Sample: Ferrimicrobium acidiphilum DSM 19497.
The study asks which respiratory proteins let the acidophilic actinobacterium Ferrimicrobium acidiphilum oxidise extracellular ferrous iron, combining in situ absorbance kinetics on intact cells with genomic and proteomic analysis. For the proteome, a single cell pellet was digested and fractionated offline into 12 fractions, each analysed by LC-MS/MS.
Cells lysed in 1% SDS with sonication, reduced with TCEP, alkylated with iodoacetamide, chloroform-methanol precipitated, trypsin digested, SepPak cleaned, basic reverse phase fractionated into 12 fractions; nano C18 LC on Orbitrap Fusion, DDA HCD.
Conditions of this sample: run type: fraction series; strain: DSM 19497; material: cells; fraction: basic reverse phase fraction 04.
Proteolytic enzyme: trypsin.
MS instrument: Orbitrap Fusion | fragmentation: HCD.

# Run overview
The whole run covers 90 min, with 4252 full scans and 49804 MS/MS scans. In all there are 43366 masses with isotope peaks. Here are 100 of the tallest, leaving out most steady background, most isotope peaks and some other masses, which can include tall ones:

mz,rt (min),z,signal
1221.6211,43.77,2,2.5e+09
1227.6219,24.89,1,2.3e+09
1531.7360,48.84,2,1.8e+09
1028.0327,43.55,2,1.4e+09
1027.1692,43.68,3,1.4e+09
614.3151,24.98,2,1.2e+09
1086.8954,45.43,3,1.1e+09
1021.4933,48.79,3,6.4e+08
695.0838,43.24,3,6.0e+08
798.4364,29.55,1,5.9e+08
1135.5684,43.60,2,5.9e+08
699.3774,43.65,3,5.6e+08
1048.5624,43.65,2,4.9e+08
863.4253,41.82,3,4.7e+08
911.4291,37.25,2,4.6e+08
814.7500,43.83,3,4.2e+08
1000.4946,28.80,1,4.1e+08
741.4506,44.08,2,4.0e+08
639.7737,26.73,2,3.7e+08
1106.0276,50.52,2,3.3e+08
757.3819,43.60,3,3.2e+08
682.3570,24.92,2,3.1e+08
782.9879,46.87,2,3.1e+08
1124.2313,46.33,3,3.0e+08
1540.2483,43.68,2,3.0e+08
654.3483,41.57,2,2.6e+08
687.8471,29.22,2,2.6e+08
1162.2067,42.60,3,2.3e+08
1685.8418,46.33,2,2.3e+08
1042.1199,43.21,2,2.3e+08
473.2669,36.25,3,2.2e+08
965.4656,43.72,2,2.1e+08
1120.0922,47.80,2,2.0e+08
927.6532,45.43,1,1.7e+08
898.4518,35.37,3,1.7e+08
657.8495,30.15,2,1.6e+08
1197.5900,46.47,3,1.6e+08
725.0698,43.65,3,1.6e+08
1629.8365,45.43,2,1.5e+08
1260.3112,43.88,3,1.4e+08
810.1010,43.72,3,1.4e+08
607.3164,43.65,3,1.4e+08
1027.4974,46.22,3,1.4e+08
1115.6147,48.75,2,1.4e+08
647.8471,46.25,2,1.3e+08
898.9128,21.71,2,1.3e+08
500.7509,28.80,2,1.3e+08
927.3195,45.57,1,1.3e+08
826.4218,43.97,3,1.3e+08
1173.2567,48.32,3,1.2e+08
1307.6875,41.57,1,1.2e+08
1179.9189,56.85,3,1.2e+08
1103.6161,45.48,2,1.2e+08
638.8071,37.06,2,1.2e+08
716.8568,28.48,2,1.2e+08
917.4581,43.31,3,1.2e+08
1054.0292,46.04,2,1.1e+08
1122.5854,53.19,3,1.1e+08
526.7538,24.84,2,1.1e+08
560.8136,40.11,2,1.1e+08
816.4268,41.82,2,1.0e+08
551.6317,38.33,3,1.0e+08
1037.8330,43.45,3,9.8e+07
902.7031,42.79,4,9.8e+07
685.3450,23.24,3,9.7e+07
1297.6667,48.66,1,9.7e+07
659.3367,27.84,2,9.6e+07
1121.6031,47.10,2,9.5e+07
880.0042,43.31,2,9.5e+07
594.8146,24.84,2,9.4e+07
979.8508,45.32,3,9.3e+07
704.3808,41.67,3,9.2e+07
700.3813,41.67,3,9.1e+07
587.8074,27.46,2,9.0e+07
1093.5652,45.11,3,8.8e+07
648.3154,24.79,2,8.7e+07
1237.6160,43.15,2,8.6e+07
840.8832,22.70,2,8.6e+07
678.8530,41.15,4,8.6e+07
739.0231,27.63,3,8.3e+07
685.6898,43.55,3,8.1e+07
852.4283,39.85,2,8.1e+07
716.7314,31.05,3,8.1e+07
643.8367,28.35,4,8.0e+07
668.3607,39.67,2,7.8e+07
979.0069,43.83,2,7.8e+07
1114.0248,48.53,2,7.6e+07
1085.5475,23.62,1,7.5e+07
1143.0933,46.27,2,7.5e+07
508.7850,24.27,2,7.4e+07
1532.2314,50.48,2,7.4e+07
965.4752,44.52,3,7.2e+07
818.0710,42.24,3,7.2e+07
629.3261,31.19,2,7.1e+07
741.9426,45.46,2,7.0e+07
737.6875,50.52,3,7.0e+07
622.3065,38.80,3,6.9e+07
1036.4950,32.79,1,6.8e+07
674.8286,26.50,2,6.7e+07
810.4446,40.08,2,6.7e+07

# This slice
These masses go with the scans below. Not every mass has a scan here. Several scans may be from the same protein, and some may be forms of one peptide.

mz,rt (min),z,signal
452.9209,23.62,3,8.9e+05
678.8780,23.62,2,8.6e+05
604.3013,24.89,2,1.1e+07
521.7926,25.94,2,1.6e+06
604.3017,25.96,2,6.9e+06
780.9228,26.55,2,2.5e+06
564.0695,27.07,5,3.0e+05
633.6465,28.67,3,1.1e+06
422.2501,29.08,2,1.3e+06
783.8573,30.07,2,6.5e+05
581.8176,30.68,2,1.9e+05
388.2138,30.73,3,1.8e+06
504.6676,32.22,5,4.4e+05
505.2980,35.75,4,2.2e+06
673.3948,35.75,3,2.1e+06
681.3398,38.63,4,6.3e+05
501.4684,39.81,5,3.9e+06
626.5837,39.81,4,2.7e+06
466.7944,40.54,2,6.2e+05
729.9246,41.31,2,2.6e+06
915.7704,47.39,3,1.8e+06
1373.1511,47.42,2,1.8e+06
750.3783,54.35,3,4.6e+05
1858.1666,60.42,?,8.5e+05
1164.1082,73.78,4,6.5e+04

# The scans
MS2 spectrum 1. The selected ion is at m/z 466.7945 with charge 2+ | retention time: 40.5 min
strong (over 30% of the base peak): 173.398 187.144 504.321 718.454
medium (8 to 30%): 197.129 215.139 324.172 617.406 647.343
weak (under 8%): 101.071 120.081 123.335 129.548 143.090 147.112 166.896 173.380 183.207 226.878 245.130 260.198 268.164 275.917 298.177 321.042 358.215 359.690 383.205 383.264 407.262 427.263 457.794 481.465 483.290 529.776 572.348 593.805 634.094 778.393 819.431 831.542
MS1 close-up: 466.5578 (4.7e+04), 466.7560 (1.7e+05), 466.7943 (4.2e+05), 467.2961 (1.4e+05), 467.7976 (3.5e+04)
Rank 1: TLTLPFLK [very strong, 99%]
Peak assignments:
120.081,F immonium
147.112,y1
187.144,a2
197.129,b2-H2O
215.139,b2
245.130,int PF
260.198,y2
298.177,b3-H2O
358.215,int LPF
407.262,y3
457.794,parent-H2O++
504.321,y4
617.406,y5
718.454,y6
831.542,y7

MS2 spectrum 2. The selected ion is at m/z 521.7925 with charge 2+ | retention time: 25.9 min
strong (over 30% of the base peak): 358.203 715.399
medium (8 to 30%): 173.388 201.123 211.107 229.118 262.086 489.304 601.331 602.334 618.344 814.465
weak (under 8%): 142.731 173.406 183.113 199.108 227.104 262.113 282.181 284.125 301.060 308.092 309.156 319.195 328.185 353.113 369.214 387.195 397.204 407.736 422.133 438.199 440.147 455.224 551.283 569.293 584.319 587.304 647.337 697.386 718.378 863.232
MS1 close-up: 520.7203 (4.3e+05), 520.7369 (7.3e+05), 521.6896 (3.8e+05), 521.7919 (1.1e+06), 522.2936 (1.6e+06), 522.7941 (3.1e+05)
Rank 1: EVVPEGLTAK [very strong, 99%]
Peak assignments:
199.108,int PE-CO
201.123,a2
211.107,b2-H2O
227.104,int PE
229.118,b2
284.125,int PEG
319.195,y3
328.185,b3
358.203,y7++
397.204,int PEGL
407.736,y8++
489.304,y5
569.293,int PEGLTA
618.344,y6
697.386,y7-H2O
715.399,y7
814.465,y8

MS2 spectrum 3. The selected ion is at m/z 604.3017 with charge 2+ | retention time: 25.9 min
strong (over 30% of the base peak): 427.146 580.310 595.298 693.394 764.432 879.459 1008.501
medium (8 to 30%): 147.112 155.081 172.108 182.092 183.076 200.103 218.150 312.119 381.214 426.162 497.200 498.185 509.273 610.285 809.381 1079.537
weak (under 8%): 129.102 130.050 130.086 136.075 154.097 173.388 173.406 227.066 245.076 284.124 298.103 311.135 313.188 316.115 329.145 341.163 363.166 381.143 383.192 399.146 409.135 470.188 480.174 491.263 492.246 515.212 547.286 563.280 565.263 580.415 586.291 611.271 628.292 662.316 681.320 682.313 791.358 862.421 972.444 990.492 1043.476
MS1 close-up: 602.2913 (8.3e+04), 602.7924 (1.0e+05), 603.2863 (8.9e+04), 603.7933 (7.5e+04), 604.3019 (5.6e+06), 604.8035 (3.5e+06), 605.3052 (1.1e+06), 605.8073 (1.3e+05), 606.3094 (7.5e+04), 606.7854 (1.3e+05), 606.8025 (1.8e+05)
Rank 1: QAQ(+0.98)DAIAQYAK [very strong, 99%]
Peak assignments:
129.102,y1-H2O
130.086,y1-NH3
136.075,Y immonium
147.112,y1
172.108,a2
182.092,b2-H2O
183.076,b2-NH3
200.103,b2
218.150,y2
245.076,int Q(+0.98)D
311.135,b3-H2O
312.119,b3-NH3
313.188,int IAQ
316.115,int AQ(+0.98)D
329.145,b3
363.166,int AQY
381.214,y3
426.162,b4-H2O
427.146,b4-NH3
491.263,y4-H2O
492.246,y4-NH3
497.200,b5-H2O
498.185,b5-NH3
509.273,y4
515.212,b5
563.280,y5-NH3
580.310,y5
595.298,parent-H2O++
610.285,b6-H2O
611.271,b6-NH3
628.292,b6
681.320,b7-H2O
693.394,y6
764.432,y7
809.381,b8-H2O
879.459,y8
972.444,b9-H2O
990.492,y9-H2O
1008.501,y9
1043.476,b10-H2O
1079.537,y10

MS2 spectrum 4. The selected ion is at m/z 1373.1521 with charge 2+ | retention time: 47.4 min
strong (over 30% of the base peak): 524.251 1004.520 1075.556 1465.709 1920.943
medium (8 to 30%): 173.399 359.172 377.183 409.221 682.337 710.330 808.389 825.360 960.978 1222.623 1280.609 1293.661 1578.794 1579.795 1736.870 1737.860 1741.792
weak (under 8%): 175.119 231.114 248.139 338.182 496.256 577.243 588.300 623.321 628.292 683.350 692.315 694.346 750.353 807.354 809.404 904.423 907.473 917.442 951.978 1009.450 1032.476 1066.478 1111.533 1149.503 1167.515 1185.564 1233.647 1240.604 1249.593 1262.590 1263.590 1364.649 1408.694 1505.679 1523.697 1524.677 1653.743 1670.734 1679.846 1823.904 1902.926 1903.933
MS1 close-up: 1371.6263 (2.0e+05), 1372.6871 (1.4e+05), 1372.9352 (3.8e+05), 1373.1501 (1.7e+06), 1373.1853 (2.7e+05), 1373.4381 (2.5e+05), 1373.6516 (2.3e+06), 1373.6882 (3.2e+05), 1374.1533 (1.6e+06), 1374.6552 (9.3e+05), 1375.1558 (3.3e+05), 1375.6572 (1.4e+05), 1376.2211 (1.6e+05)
Rank 1: FTQFWDPSGTIGDAFAPVNAVDAYR [very strong, 99%]
Peak assignments:
175.119,y1
231.114,b2-H2O
338.182,y2
359.172,b3-H2O
377.183,b3
409.221,y3
496.256,a4
524.251,b4
577.243,int QFWD
623.321,y5
682.337,a5
692.315,b5-H2O
694.346,y6
710.330,b5
807.354,b6-H2O
808.389,y7
825.360,b6
907.473,y8
951.978,y19-H2O++
960.978,y19++
1004.520,y9
1009.450,b8
1066.478,b9
1075.556,y10
1111.533,y21++
1149.503,b10-H2O
1167.515,b10
1222.623,y11
1262.590,b11-H2O
1263.590,b11-NH3
1280.609,b11
1293.661,y12
1364.649,parent-NH3++
1408.694,y13
1465.709,y14
1505.679,b14-H2O
1523.697,b14
1578.794,y15
1579.795,y15 isotope
1653.743,b15-NH3
1670.734,b15
1679.846,y16
1736.870,y17
1737.860,y17 isotope
1741.792,b16
1823.904,y18
1902.926,y19-H2O
1903.933,y19-NH3
1920.943,y19

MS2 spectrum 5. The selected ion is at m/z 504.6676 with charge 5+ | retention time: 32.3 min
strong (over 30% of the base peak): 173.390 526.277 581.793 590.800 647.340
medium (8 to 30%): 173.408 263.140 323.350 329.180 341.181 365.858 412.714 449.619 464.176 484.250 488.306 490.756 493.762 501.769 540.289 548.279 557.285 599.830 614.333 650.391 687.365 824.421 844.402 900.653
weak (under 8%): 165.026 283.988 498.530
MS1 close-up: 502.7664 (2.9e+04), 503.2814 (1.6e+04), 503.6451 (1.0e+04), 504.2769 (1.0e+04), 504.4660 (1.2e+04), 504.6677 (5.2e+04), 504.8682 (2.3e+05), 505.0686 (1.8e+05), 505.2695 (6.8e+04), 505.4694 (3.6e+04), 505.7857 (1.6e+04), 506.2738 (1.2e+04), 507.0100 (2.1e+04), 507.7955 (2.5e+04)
Rank 1: PDKPLVTM(+15.99)SQLLEAGVHFGHQAK [strong, 90%]
Peak assignments:
329.180,y3-NH3
341.181,b3
412.714,y7++
484.250,b9-H2O++
490.756,y9++
526.277,y10++
540.289,y5
548.279,b10-H2O++
557.285,b10++
581.793,y11-H2O++
590.800,y11++
647.340,y12++
650.391,b6
687.365,y6
824.421,y7

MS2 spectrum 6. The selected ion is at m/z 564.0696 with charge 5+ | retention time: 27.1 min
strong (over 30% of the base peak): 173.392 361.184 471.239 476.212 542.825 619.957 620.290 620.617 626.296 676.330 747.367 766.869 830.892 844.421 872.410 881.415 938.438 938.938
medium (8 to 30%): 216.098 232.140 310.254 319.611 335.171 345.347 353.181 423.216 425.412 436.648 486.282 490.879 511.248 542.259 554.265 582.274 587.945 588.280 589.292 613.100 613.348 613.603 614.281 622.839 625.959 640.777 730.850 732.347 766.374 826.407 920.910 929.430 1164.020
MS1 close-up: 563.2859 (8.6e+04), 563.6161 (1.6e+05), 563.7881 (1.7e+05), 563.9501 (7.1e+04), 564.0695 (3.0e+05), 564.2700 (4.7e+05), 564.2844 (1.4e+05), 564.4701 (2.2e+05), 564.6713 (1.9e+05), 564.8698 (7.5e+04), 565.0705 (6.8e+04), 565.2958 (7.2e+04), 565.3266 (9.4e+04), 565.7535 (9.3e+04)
Rank 1: no confident match

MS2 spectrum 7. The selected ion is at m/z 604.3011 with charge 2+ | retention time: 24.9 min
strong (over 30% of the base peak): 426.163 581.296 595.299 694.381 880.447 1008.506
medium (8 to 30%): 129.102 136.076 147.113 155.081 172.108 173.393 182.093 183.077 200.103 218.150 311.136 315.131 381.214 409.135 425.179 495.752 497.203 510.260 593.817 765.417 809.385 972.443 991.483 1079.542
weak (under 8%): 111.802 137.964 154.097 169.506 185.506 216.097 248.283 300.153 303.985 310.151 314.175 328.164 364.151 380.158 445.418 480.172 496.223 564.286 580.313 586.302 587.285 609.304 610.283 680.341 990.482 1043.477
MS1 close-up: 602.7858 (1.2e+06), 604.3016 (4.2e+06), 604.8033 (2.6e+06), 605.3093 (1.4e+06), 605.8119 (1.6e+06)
The same precursor as scan 3. A modification may sit on another residue here, which would move the fragments between the two sites. Recurring here: scan 3's b2, y1, y2, y3, y9 and y10.
Rank 1: QAQDAIAQ(+0.98)YAK [very strong, 99%]
Peak assignments:
129.102,y1-H2O
136.076,Y immonium
147.113,y1
172.108,a2
182.093,b2-H2O
183.077,b2-NH3
200.103,b2
218.150,y2
310.151,b3-H2O
311.136,b3-NH3
314.175,int IAQ(+0.98)
315.131,int AQD
328.164,b3
364.151,int AQ(+0.98)Y
381.214,y3
425.179,b4-H2O
426.163,b4-NH3
495.752,y9-H2O++
496.223,b5-H2O
497.203,b5-NH3
510.260,y4
581.296,y5
595.299,parent-H2O++
609.304,b6-H2O
610.283,b6-NH3
680.341,b7-H2O
694.381,y6
765.417,y7
809.385,b8-H2O
880.447,y8
972.443,b9-H2O
990.482,y9-H2O
991.483,y9-NH3
1008.506,y9
1043.477,b10-H2O
1079.542,y10

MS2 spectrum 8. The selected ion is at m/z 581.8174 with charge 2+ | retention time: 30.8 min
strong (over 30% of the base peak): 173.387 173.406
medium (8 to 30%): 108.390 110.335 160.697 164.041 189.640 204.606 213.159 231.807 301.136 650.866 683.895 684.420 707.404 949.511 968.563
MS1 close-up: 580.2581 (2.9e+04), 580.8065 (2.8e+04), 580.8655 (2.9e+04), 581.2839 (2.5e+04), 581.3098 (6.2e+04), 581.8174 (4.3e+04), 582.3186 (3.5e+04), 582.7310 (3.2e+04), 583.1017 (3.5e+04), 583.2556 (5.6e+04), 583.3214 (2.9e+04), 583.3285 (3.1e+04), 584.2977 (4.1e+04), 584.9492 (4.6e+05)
Rank 1: GHFHPLLWR [strong, 90%]
Peak assignments:
684.420,y5
968.563,y7

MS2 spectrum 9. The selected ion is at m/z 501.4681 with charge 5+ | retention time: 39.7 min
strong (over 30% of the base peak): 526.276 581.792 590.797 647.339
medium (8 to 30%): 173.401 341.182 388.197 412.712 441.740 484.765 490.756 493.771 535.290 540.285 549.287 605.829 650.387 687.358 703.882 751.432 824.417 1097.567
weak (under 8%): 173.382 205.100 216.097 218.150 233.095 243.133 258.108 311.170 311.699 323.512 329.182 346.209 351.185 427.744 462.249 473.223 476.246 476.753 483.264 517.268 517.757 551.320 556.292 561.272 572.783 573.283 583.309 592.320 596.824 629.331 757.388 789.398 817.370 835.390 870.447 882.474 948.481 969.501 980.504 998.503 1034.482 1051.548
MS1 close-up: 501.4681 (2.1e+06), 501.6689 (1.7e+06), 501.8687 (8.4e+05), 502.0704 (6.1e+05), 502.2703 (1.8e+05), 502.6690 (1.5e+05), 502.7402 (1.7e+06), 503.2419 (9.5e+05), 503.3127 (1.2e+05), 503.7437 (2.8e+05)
Against scan 5, the neutral mass is about 16.00 Da lighter. The peaks in common include that scan's y5, y6, y7, y7++, y9++, y10++, y11++ and y12++. Shifted by that mass, divided by the ion's charge: scan 5's b10++ to 549.287.
Rank 1: PDKPLVTMSQLLEAGVHFGHQAK [very strong, 99%]
Peak assignments:
205.100,int TM-CO
216.097,int SQ
218.150,y2
233.095,int TM
243.133,int LE
258.108,int EAG
329.182,y3-NH3
341.182,b3
346.209,y3
351.185,y10+++
412.712,y7++
441.740,b8++
462.249,y8++
476.246,b9-H2O++
476.753,b9-H2O++ isotope
483.264,y4
490.756,y9++
517.757,y10-NH3++
526.276,y10++
540.285,y5
549.287,b10++
551.320,b5
581.792,y11-H2O++
590.797,y11++
596.824,b11-H2O++
605.829,b11++
629.331,int PLVTMS
647.339,y12++
650.387,b6
687.358,y6
703.882,y13++
751.432,b7
824.417,y7
882.474,b8
969.501,b9
980.504,y9
1051.548,y10
1097.567,b10

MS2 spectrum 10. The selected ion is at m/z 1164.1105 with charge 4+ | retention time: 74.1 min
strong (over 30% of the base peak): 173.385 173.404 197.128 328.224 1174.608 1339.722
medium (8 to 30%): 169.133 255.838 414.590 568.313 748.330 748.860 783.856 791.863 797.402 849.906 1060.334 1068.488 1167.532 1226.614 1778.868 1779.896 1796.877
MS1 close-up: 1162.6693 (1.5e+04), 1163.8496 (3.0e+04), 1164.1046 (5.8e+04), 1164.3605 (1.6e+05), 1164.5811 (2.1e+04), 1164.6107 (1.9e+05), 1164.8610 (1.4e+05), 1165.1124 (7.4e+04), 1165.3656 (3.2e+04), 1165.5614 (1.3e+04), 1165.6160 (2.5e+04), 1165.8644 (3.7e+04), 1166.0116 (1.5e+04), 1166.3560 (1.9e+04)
Rank 1: unknown

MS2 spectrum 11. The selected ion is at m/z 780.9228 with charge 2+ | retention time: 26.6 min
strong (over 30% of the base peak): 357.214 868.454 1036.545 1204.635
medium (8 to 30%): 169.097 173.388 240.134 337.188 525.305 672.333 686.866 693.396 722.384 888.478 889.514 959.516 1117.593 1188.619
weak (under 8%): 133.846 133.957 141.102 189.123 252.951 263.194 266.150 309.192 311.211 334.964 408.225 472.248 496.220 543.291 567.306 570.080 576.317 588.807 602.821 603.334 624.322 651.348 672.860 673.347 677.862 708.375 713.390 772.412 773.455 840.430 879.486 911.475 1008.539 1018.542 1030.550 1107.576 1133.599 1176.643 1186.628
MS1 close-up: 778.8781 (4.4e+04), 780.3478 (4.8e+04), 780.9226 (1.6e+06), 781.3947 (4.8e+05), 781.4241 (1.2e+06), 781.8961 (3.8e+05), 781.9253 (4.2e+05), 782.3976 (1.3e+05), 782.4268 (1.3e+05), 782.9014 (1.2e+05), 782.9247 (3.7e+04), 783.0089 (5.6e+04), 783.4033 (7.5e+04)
Rank 1: SKAGQAEPVPAPAPAAV [very strong, 99%]
Peak assignments:
141.102,int PA-CO
169.097,int PA
189.123,y2
240.134,int APA
266.150,int PAP
337.188,int PAPA
357.214,y4
408.225,int PAPAA
472.248,b5
525.305,y6
543.291,b6
567.306,b12++
602.821,b13++
651.348,b14++
672.333,b7
677.862,b15-H2O++
686.866,b15++
693.396,y8
722.384,b16++
772.412,parent-NH3++
868.454,b9
889.514,y10
1036.545,b11
1133.599,b12
1176.643,a13
1186.628,b13-H2O
1204.635,b13

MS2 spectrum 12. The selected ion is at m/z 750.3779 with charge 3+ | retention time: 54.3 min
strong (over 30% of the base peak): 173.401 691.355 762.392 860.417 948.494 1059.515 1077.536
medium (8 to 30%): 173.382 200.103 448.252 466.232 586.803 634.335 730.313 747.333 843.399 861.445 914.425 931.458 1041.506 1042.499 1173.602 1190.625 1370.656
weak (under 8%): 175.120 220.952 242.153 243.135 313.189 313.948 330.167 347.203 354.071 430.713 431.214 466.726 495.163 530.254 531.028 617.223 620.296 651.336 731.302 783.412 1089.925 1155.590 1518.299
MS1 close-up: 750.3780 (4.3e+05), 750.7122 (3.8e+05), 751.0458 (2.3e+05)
Rank 1: QNFDEILAQLESVAGWTTAR [very strong, 99%]
Peak assignments:
175.120,y1
200.103,int AQ
243.135,int EI
313.189,int LAQ
330.167,int LES
347.203,y3
448.252,y4
466.232,y9-NH3++
586.803,y11-H2O++
617.223,b5-NH3
634.335,y5
651.336,y12-NH3++
691.355,y6
730.313,b6-NH3
747.333,b6
762.392,y7
843.399,b7-NH3
860.417,b7
914.425,b8-NH3
931.458,b8
948.494,y9
1041.506,b9-H2O
1059.515,b9
1077.536,y10
1173.602,y11-NH3
1190.625,y11
1370.656,b12-H2O

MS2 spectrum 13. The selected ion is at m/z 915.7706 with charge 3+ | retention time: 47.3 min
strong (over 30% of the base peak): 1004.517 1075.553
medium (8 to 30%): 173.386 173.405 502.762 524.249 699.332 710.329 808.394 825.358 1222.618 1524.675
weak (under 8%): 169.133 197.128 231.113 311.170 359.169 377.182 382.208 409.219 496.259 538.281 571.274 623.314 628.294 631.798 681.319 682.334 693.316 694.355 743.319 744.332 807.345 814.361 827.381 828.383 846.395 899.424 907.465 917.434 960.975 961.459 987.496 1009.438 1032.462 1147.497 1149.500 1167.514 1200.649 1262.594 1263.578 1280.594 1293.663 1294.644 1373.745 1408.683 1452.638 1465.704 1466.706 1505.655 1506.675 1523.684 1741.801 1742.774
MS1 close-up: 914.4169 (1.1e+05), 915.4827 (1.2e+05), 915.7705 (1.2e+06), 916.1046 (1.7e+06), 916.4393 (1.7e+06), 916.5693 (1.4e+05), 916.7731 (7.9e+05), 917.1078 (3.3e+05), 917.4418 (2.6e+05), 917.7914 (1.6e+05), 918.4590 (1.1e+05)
The same neutral mass as scan 4, at another charge and at about the same time. Recurring here: scan 4's y8, y9, y10, y11, y12, y13, y14 and y19++.
Rank 1: FTQFWDPSGTIGDAFAPVNAVDAYR [very strong, 99%]
Peak assignments:
169.133,int PV-CO
197.128,int PV
231.113,b2-H2O
311.170,int PVN
359.169,b3-H2O
377.182,b3
382.208,int APVN
409.219,y3
496.259,a4
502.762,y9++
524.249,b4
538.281,y10++
623.314,y5
682.334,a5
694.355,y6
710.329,b5
807.345,b6-H2O
808.394,y7
825.358,b6
907.465,y8
960.975,y19++
987.496,y9-NH3
1004.517,y9
1009.438,b8
1075.553,y10
1149.500,b10-H2O
1167.514,b10
1222.618,y11
1262.594,b11-H2O
1263.578,b11-NH3
1280.594,b11
1293.663,y12
1408.683,y13
1452.638,b13
1465.704,y14
1466.706,y14 isotope
1505.655,b14-H2O
1523.684,b14
1524.675,b14 isotope
1741.801,b16

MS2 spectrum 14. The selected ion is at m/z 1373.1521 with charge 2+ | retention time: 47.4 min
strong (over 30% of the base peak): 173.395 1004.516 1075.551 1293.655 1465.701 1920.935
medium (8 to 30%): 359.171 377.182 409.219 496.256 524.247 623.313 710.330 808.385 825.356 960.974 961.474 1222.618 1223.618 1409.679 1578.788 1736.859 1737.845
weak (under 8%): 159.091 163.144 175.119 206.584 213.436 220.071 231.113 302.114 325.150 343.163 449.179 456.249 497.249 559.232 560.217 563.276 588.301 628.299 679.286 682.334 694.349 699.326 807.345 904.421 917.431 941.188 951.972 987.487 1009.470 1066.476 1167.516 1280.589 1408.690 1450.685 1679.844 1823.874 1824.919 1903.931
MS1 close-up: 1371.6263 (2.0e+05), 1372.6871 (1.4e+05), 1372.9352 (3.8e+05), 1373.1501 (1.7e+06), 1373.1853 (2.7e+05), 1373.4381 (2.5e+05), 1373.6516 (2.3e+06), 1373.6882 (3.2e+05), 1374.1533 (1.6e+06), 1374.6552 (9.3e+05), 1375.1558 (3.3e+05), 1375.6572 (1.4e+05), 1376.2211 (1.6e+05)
Same precursor as scan 4 and at about the same time. The peaks in common include that scan's y13, y14, y15, y16, y17, y18, y19 and y19++.
Rank 1: FTQFWDPSGTIGDAFAPVNAVDAYR [very strong, 99%]
Peak assignments:
159.091,W immonium
175.119,y1
231.113,b2-H2O
302.114,int WD
343.163,int PSGT
359.171,b3-H2O
377.182,b3
409.219,y3
449.179,int FWD
496.256,a4
524.247,b4
623.313,y5
682.334,a5
694.349,y6
710.330,b5
807.345,b6-H2O
808.385,y7
825.356,b6
951.972,y19-H2O++
960.974,y19++
961.474,y19++ isotope
987.487,y9-NH3
1004.516,y9
1075.551,y10
1167.516,b10
1222.618,y11
1223.618,y11 isotope
1280.589,b11
1293.655,y12
1408.690,y13
1465.701,y14
1578.788,y15
1679.844,y16
1736.859,y17
1823.874,y18
1903.931,y19-NH3
1920.935,y19

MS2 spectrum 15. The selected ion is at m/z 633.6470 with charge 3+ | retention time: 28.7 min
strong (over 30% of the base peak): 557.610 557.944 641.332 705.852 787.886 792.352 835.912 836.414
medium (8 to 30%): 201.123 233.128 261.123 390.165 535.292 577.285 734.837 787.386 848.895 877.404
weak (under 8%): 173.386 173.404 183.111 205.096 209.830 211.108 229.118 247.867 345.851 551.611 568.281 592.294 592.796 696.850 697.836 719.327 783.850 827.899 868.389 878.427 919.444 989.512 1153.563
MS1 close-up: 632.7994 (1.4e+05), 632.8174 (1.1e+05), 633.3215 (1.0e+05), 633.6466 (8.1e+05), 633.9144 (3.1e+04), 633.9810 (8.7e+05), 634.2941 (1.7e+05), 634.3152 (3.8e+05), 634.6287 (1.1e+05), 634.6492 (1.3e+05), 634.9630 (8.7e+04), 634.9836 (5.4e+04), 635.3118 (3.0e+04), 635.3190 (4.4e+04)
Rank 1: EVPYEPDAGVGDRELPR [strong, 90%]
Peak assignments:
201.123,a2
211.108,b2-H2O
229.118,b2
390.165,int PYE
535.292,y10++
557.610,y15+++
557.944,y15+++ isotope
641.332,y12++
696.850,y13-H2O++
705.852,y13++
787.386,y14++
787.886,y14++ isotope
835.912,y15++
836.414,y15++ isotope

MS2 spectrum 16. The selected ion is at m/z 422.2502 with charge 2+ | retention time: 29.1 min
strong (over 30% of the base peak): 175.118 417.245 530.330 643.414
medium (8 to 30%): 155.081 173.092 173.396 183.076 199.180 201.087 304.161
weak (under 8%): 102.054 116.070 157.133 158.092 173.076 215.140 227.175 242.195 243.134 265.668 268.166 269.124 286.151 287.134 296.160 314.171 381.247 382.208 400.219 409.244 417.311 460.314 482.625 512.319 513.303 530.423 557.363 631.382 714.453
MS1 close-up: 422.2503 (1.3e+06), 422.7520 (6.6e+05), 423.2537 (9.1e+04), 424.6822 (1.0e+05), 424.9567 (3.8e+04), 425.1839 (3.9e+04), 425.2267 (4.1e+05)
Rank 1: EALLLQ(+0.98)R [very strong, 99%]
Peak assignments:
102.054,a1
158.092,y1-NH3
173.092,a2
175.118,y1
183.076,b2-H2O
199.180,int LL-CO
201.087,b2
215.140,int LQ(+0.98)-CO
227.175,int LL
243.134,int LQ(+0.98)
265.668,y4++
286.151,y2-H2O
287.134,y2-NH3
296.160,b3-H2O
304.161,y2
314.171,b3
400.219,y3-NH3
409.244,b4-H2O
417.245,y3
512.319,y4-H2O
513.303,y4-NH3
530.330,y4
643.414,y5
714.453,y6

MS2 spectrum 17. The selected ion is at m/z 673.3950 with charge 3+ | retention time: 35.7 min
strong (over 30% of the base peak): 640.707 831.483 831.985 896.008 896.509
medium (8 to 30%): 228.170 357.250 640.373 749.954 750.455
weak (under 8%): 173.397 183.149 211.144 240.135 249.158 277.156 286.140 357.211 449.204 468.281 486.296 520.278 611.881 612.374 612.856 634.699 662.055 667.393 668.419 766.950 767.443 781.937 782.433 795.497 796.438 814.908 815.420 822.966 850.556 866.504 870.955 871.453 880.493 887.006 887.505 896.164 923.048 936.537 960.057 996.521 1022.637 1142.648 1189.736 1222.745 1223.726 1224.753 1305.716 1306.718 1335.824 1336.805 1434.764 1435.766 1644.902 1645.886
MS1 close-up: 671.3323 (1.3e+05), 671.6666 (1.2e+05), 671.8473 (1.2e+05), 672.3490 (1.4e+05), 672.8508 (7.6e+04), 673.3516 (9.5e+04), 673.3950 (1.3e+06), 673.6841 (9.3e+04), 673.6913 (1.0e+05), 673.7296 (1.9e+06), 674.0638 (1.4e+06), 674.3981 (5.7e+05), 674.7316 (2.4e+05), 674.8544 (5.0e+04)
Rank 1: VKEYYLSLARPLVEPLK [very strong, 99%]
Peak assignments:
211.144,b2-NH3
228.170,b2
249.158,int YL-CO
277.156,int YL
357.211,b3
357.250,y3
468.281,y4-H2O
486.296,y4
520.278,b4
611.881,y11++
640.373,y16+++
640.707,y16+++ isotope
667.393,parent-H2O+++
668.419,y12++
749.954,y13++
750.455,y13++ isotope
766.950,b13++
795.497,y7
796.438,b6
822.966,b14-NH3++
831.483,b14++
831.985,b14++ isotope
887.006,y15-H2O++
887.505,y15-NH3++
896.008,y15++
896.509,y15++ isotope
936.537,b16++
960.057,y16++
1022.637,y9
1222.745,y11
1335.824,y12
1644.902,b14-NH3

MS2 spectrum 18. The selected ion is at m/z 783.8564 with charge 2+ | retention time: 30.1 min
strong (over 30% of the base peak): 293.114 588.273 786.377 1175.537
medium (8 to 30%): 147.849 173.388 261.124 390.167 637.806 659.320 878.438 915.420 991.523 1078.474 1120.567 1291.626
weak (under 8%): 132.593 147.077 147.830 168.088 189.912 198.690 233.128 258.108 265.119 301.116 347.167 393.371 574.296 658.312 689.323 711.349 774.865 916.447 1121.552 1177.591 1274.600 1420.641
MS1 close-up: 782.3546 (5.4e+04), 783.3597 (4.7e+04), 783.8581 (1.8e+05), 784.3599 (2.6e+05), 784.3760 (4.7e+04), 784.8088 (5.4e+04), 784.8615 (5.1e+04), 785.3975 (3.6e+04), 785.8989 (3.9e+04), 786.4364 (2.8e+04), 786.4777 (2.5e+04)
Rank 1: YEVPYEPDAGVGDR [very strong, 99%]
Peak assignments:
233.128,int PY-CO
261.124,int PY
265.119,a2
293.114,b2
347.167,y3
390.167,int PYE
574.296,y6
588.273,y11++
637.806,y12++
689.323,y7
786.377,y8
915.420,y9
1078.474,y10
1175.537,y11
1274.600,y12

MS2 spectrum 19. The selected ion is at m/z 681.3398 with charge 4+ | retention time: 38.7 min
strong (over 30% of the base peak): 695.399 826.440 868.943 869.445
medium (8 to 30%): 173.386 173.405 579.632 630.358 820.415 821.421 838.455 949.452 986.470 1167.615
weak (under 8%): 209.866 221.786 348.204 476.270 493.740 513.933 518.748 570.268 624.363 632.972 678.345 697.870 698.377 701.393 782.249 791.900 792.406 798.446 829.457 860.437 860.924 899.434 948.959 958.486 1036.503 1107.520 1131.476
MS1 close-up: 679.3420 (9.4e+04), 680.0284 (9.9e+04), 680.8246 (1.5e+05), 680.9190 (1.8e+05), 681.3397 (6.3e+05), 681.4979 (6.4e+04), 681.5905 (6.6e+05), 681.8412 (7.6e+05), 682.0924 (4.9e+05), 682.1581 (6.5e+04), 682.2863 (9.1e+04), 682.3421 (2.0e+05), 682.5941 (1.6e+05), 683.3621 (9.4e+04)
Rank 1: RPAIWAMC(+57.02)PGGMNISELHAPSLTGR [very strong, 99%]
Peak assignments:
348.204,b6++
476.270,y9++
493.740,b8++
570.268,int PGGMNI
579.632,y17+++
624.363,b5
630.358,y6
632.972,y18+++
695.399,b6
697.870,y13++
698.377,y13++ isotope
701.393,y7
791.900,y15++
792.406,y15++ isotope
798.446,a7
820.415,y16++
821.421,y8-NH3
826.440,b7
838.455,y8
860.437,y17-NH3++
868.943,y17++
869.445,y17++ isotope
948.959,y18++
986.470,b8
1167.615,y11

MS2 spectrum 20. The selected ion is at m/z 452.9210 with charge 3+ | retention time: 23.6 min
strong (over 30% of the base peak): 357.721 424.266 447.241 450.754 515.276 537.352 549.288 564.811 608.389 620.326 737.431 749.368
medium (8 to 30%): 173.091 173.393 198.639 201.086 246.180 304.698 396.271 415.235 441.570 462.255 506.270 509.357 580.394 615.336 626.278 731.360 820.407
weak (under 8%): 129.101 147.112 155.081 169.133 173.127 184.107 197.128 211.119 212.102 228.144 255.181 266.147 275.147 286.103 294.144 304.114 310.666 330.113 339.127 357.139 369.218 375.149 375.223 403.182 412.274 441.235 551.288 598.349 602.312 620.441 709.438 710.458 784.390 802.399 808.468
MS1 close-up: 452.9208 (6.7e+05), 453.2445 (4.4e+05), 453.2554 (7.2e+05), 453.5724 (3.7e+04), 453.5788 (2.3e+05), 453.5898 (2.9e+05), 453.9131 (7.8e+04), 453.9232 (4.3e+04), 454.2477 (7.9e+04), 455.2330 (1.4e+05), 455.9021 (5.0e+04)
Rank 1: ARPVLAQ(+0.98)ASSEVK [very strong, 99%]
Peak assignments:
129.101,y1-H2O
147.112,y1
169.133,int PV-CO
173.091,int AQ(+0.98)-CO
197.128,int PV
201.086,int AQ(+0.98)
211.119,b2-NH3
228.144,b2
246.180,y2
275.147,y5++
286.103,int SSE-H2O
304.114,int SSE
304.698,b6++
310.666,y6++
369.218,b7++
375.149,int Q(+0.98)ASS
375.223,y3
396.271,a4
403.182,int SSEV
424.266,b4
447.241,parent-NH3+++
462.255,y4
509.357,a5
537.352,b5
549.288,y5
580.394,a6
602.312,y6-H2O
608.389,b6
620.326,y6
709.438,a7
731.360,y7-H2O
737.431,b7
749.368,y7
802.399,y8-H2O
808.468,b8
820.407,y8

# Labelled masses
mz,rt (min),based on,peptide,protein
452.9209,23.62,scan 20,ARPVLAQ(+0.98)ASSEVK,Transport permease protein (A0A0D8FRM3)
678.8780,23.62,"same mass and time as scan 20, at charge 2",ARPVLAQ(+0.98)ASSEVK,Transport permease protein (A0A0D8FRM3)
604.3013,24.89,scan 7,QAQDAIAQ(+0.98)YAK,rpsB
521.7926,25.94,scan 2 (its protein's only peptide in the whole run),EVVPEGLTAK,nasF (rests on one peptide)
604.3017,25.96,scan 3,QAQ(+0.98)DAIAQYAK,rpsB
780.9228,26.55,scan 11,SKAGQAEPVPAPAPAAV,rpsB
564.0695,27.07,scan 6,no label,-
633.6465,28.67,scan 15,EVPYEPDAGVGDRELPR,ppk
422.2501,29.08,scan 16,EALLLQ(+0.98)R,rpsB
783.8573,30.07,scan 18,YEVPYEPDAGVGDR,ppk
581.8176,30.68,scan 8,GHFHPLLWR,Ycf48-like protein (A0A0D8FZ06)
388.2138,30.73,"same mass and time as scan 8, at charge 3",GHFHPLLWR,Ycf48-like protein (A0A0D8FZ06)
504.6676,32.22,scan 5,PDKPLVTM(+15.99)SQLLEAGVHFGHQAK,rpsB
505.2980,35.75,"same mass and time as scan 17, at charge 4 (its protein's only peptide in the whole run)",VKEYYLSLARPLVEPLK,HTH tetR-type domain-containing protein (A0A0D8FYN1) (rests on one peptide)
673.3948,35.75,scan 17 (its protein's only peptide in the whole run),VKEYYLSLARPLVEPLK,HTH tetR-type domain-containing protein (A0A0D8FYN1) (rests on one peptide)
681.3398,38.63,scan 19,RPAIWAMC(+57.02)PGGMNISELHAPSLTGR,Ycf48-like protein (A0A0D8FZ06)
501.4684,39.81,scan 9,PDKPLVTMSQLLEAGVHFGHQAK,rpsB
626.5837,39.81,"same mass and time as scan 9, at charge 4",PDKPLVTMSQLLEAGVHFGHQAK,rpsB
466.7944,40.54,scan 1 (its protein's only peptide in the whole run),TLTLPFLK,epsJ (rests on one peptide)
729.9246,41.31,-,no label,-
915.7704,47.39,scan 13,FTQFWDPSGTIGDAFAPVNAVDAYR,Ycf48-like protein (A0A0D8FZ06)
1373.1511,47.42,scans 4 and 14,FTQFWDPSGTIGDAFAPVNAVDAYR,Ycf48-like protein (A0A0D8FZ06)
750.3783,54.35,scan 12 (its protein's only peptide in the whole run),QNFDEILAQLESVAGWTTAR,Uncharacterized protein (A0A0D8FSS4) (rests on one peptide)
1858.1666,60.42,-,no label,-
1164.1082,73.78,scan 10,no label,-

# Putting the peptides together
- Scans 3, 5, 7, 9, 11 and 16: 4 peptides of Small ribosomal subunit protein uS2 (rpsB, A0A0D8FWS9). These scans cover residues 2-24, 78-88, 136-142 and 229-245 of its 245 residues.
- Scans 4, 8, 13, 14 and 19: 3 peptides of Ycf48-like protein (FEAC_01790, A0A0D8FZ06). These scans cover residues 316-365 and 423-431 of its 446 residues.
- Scans 15 and 18: 2 peptides of Polyphosphate kinase (ppk, A0A0D8FYC9). These scans cover residues 5-22 of its 698 residues.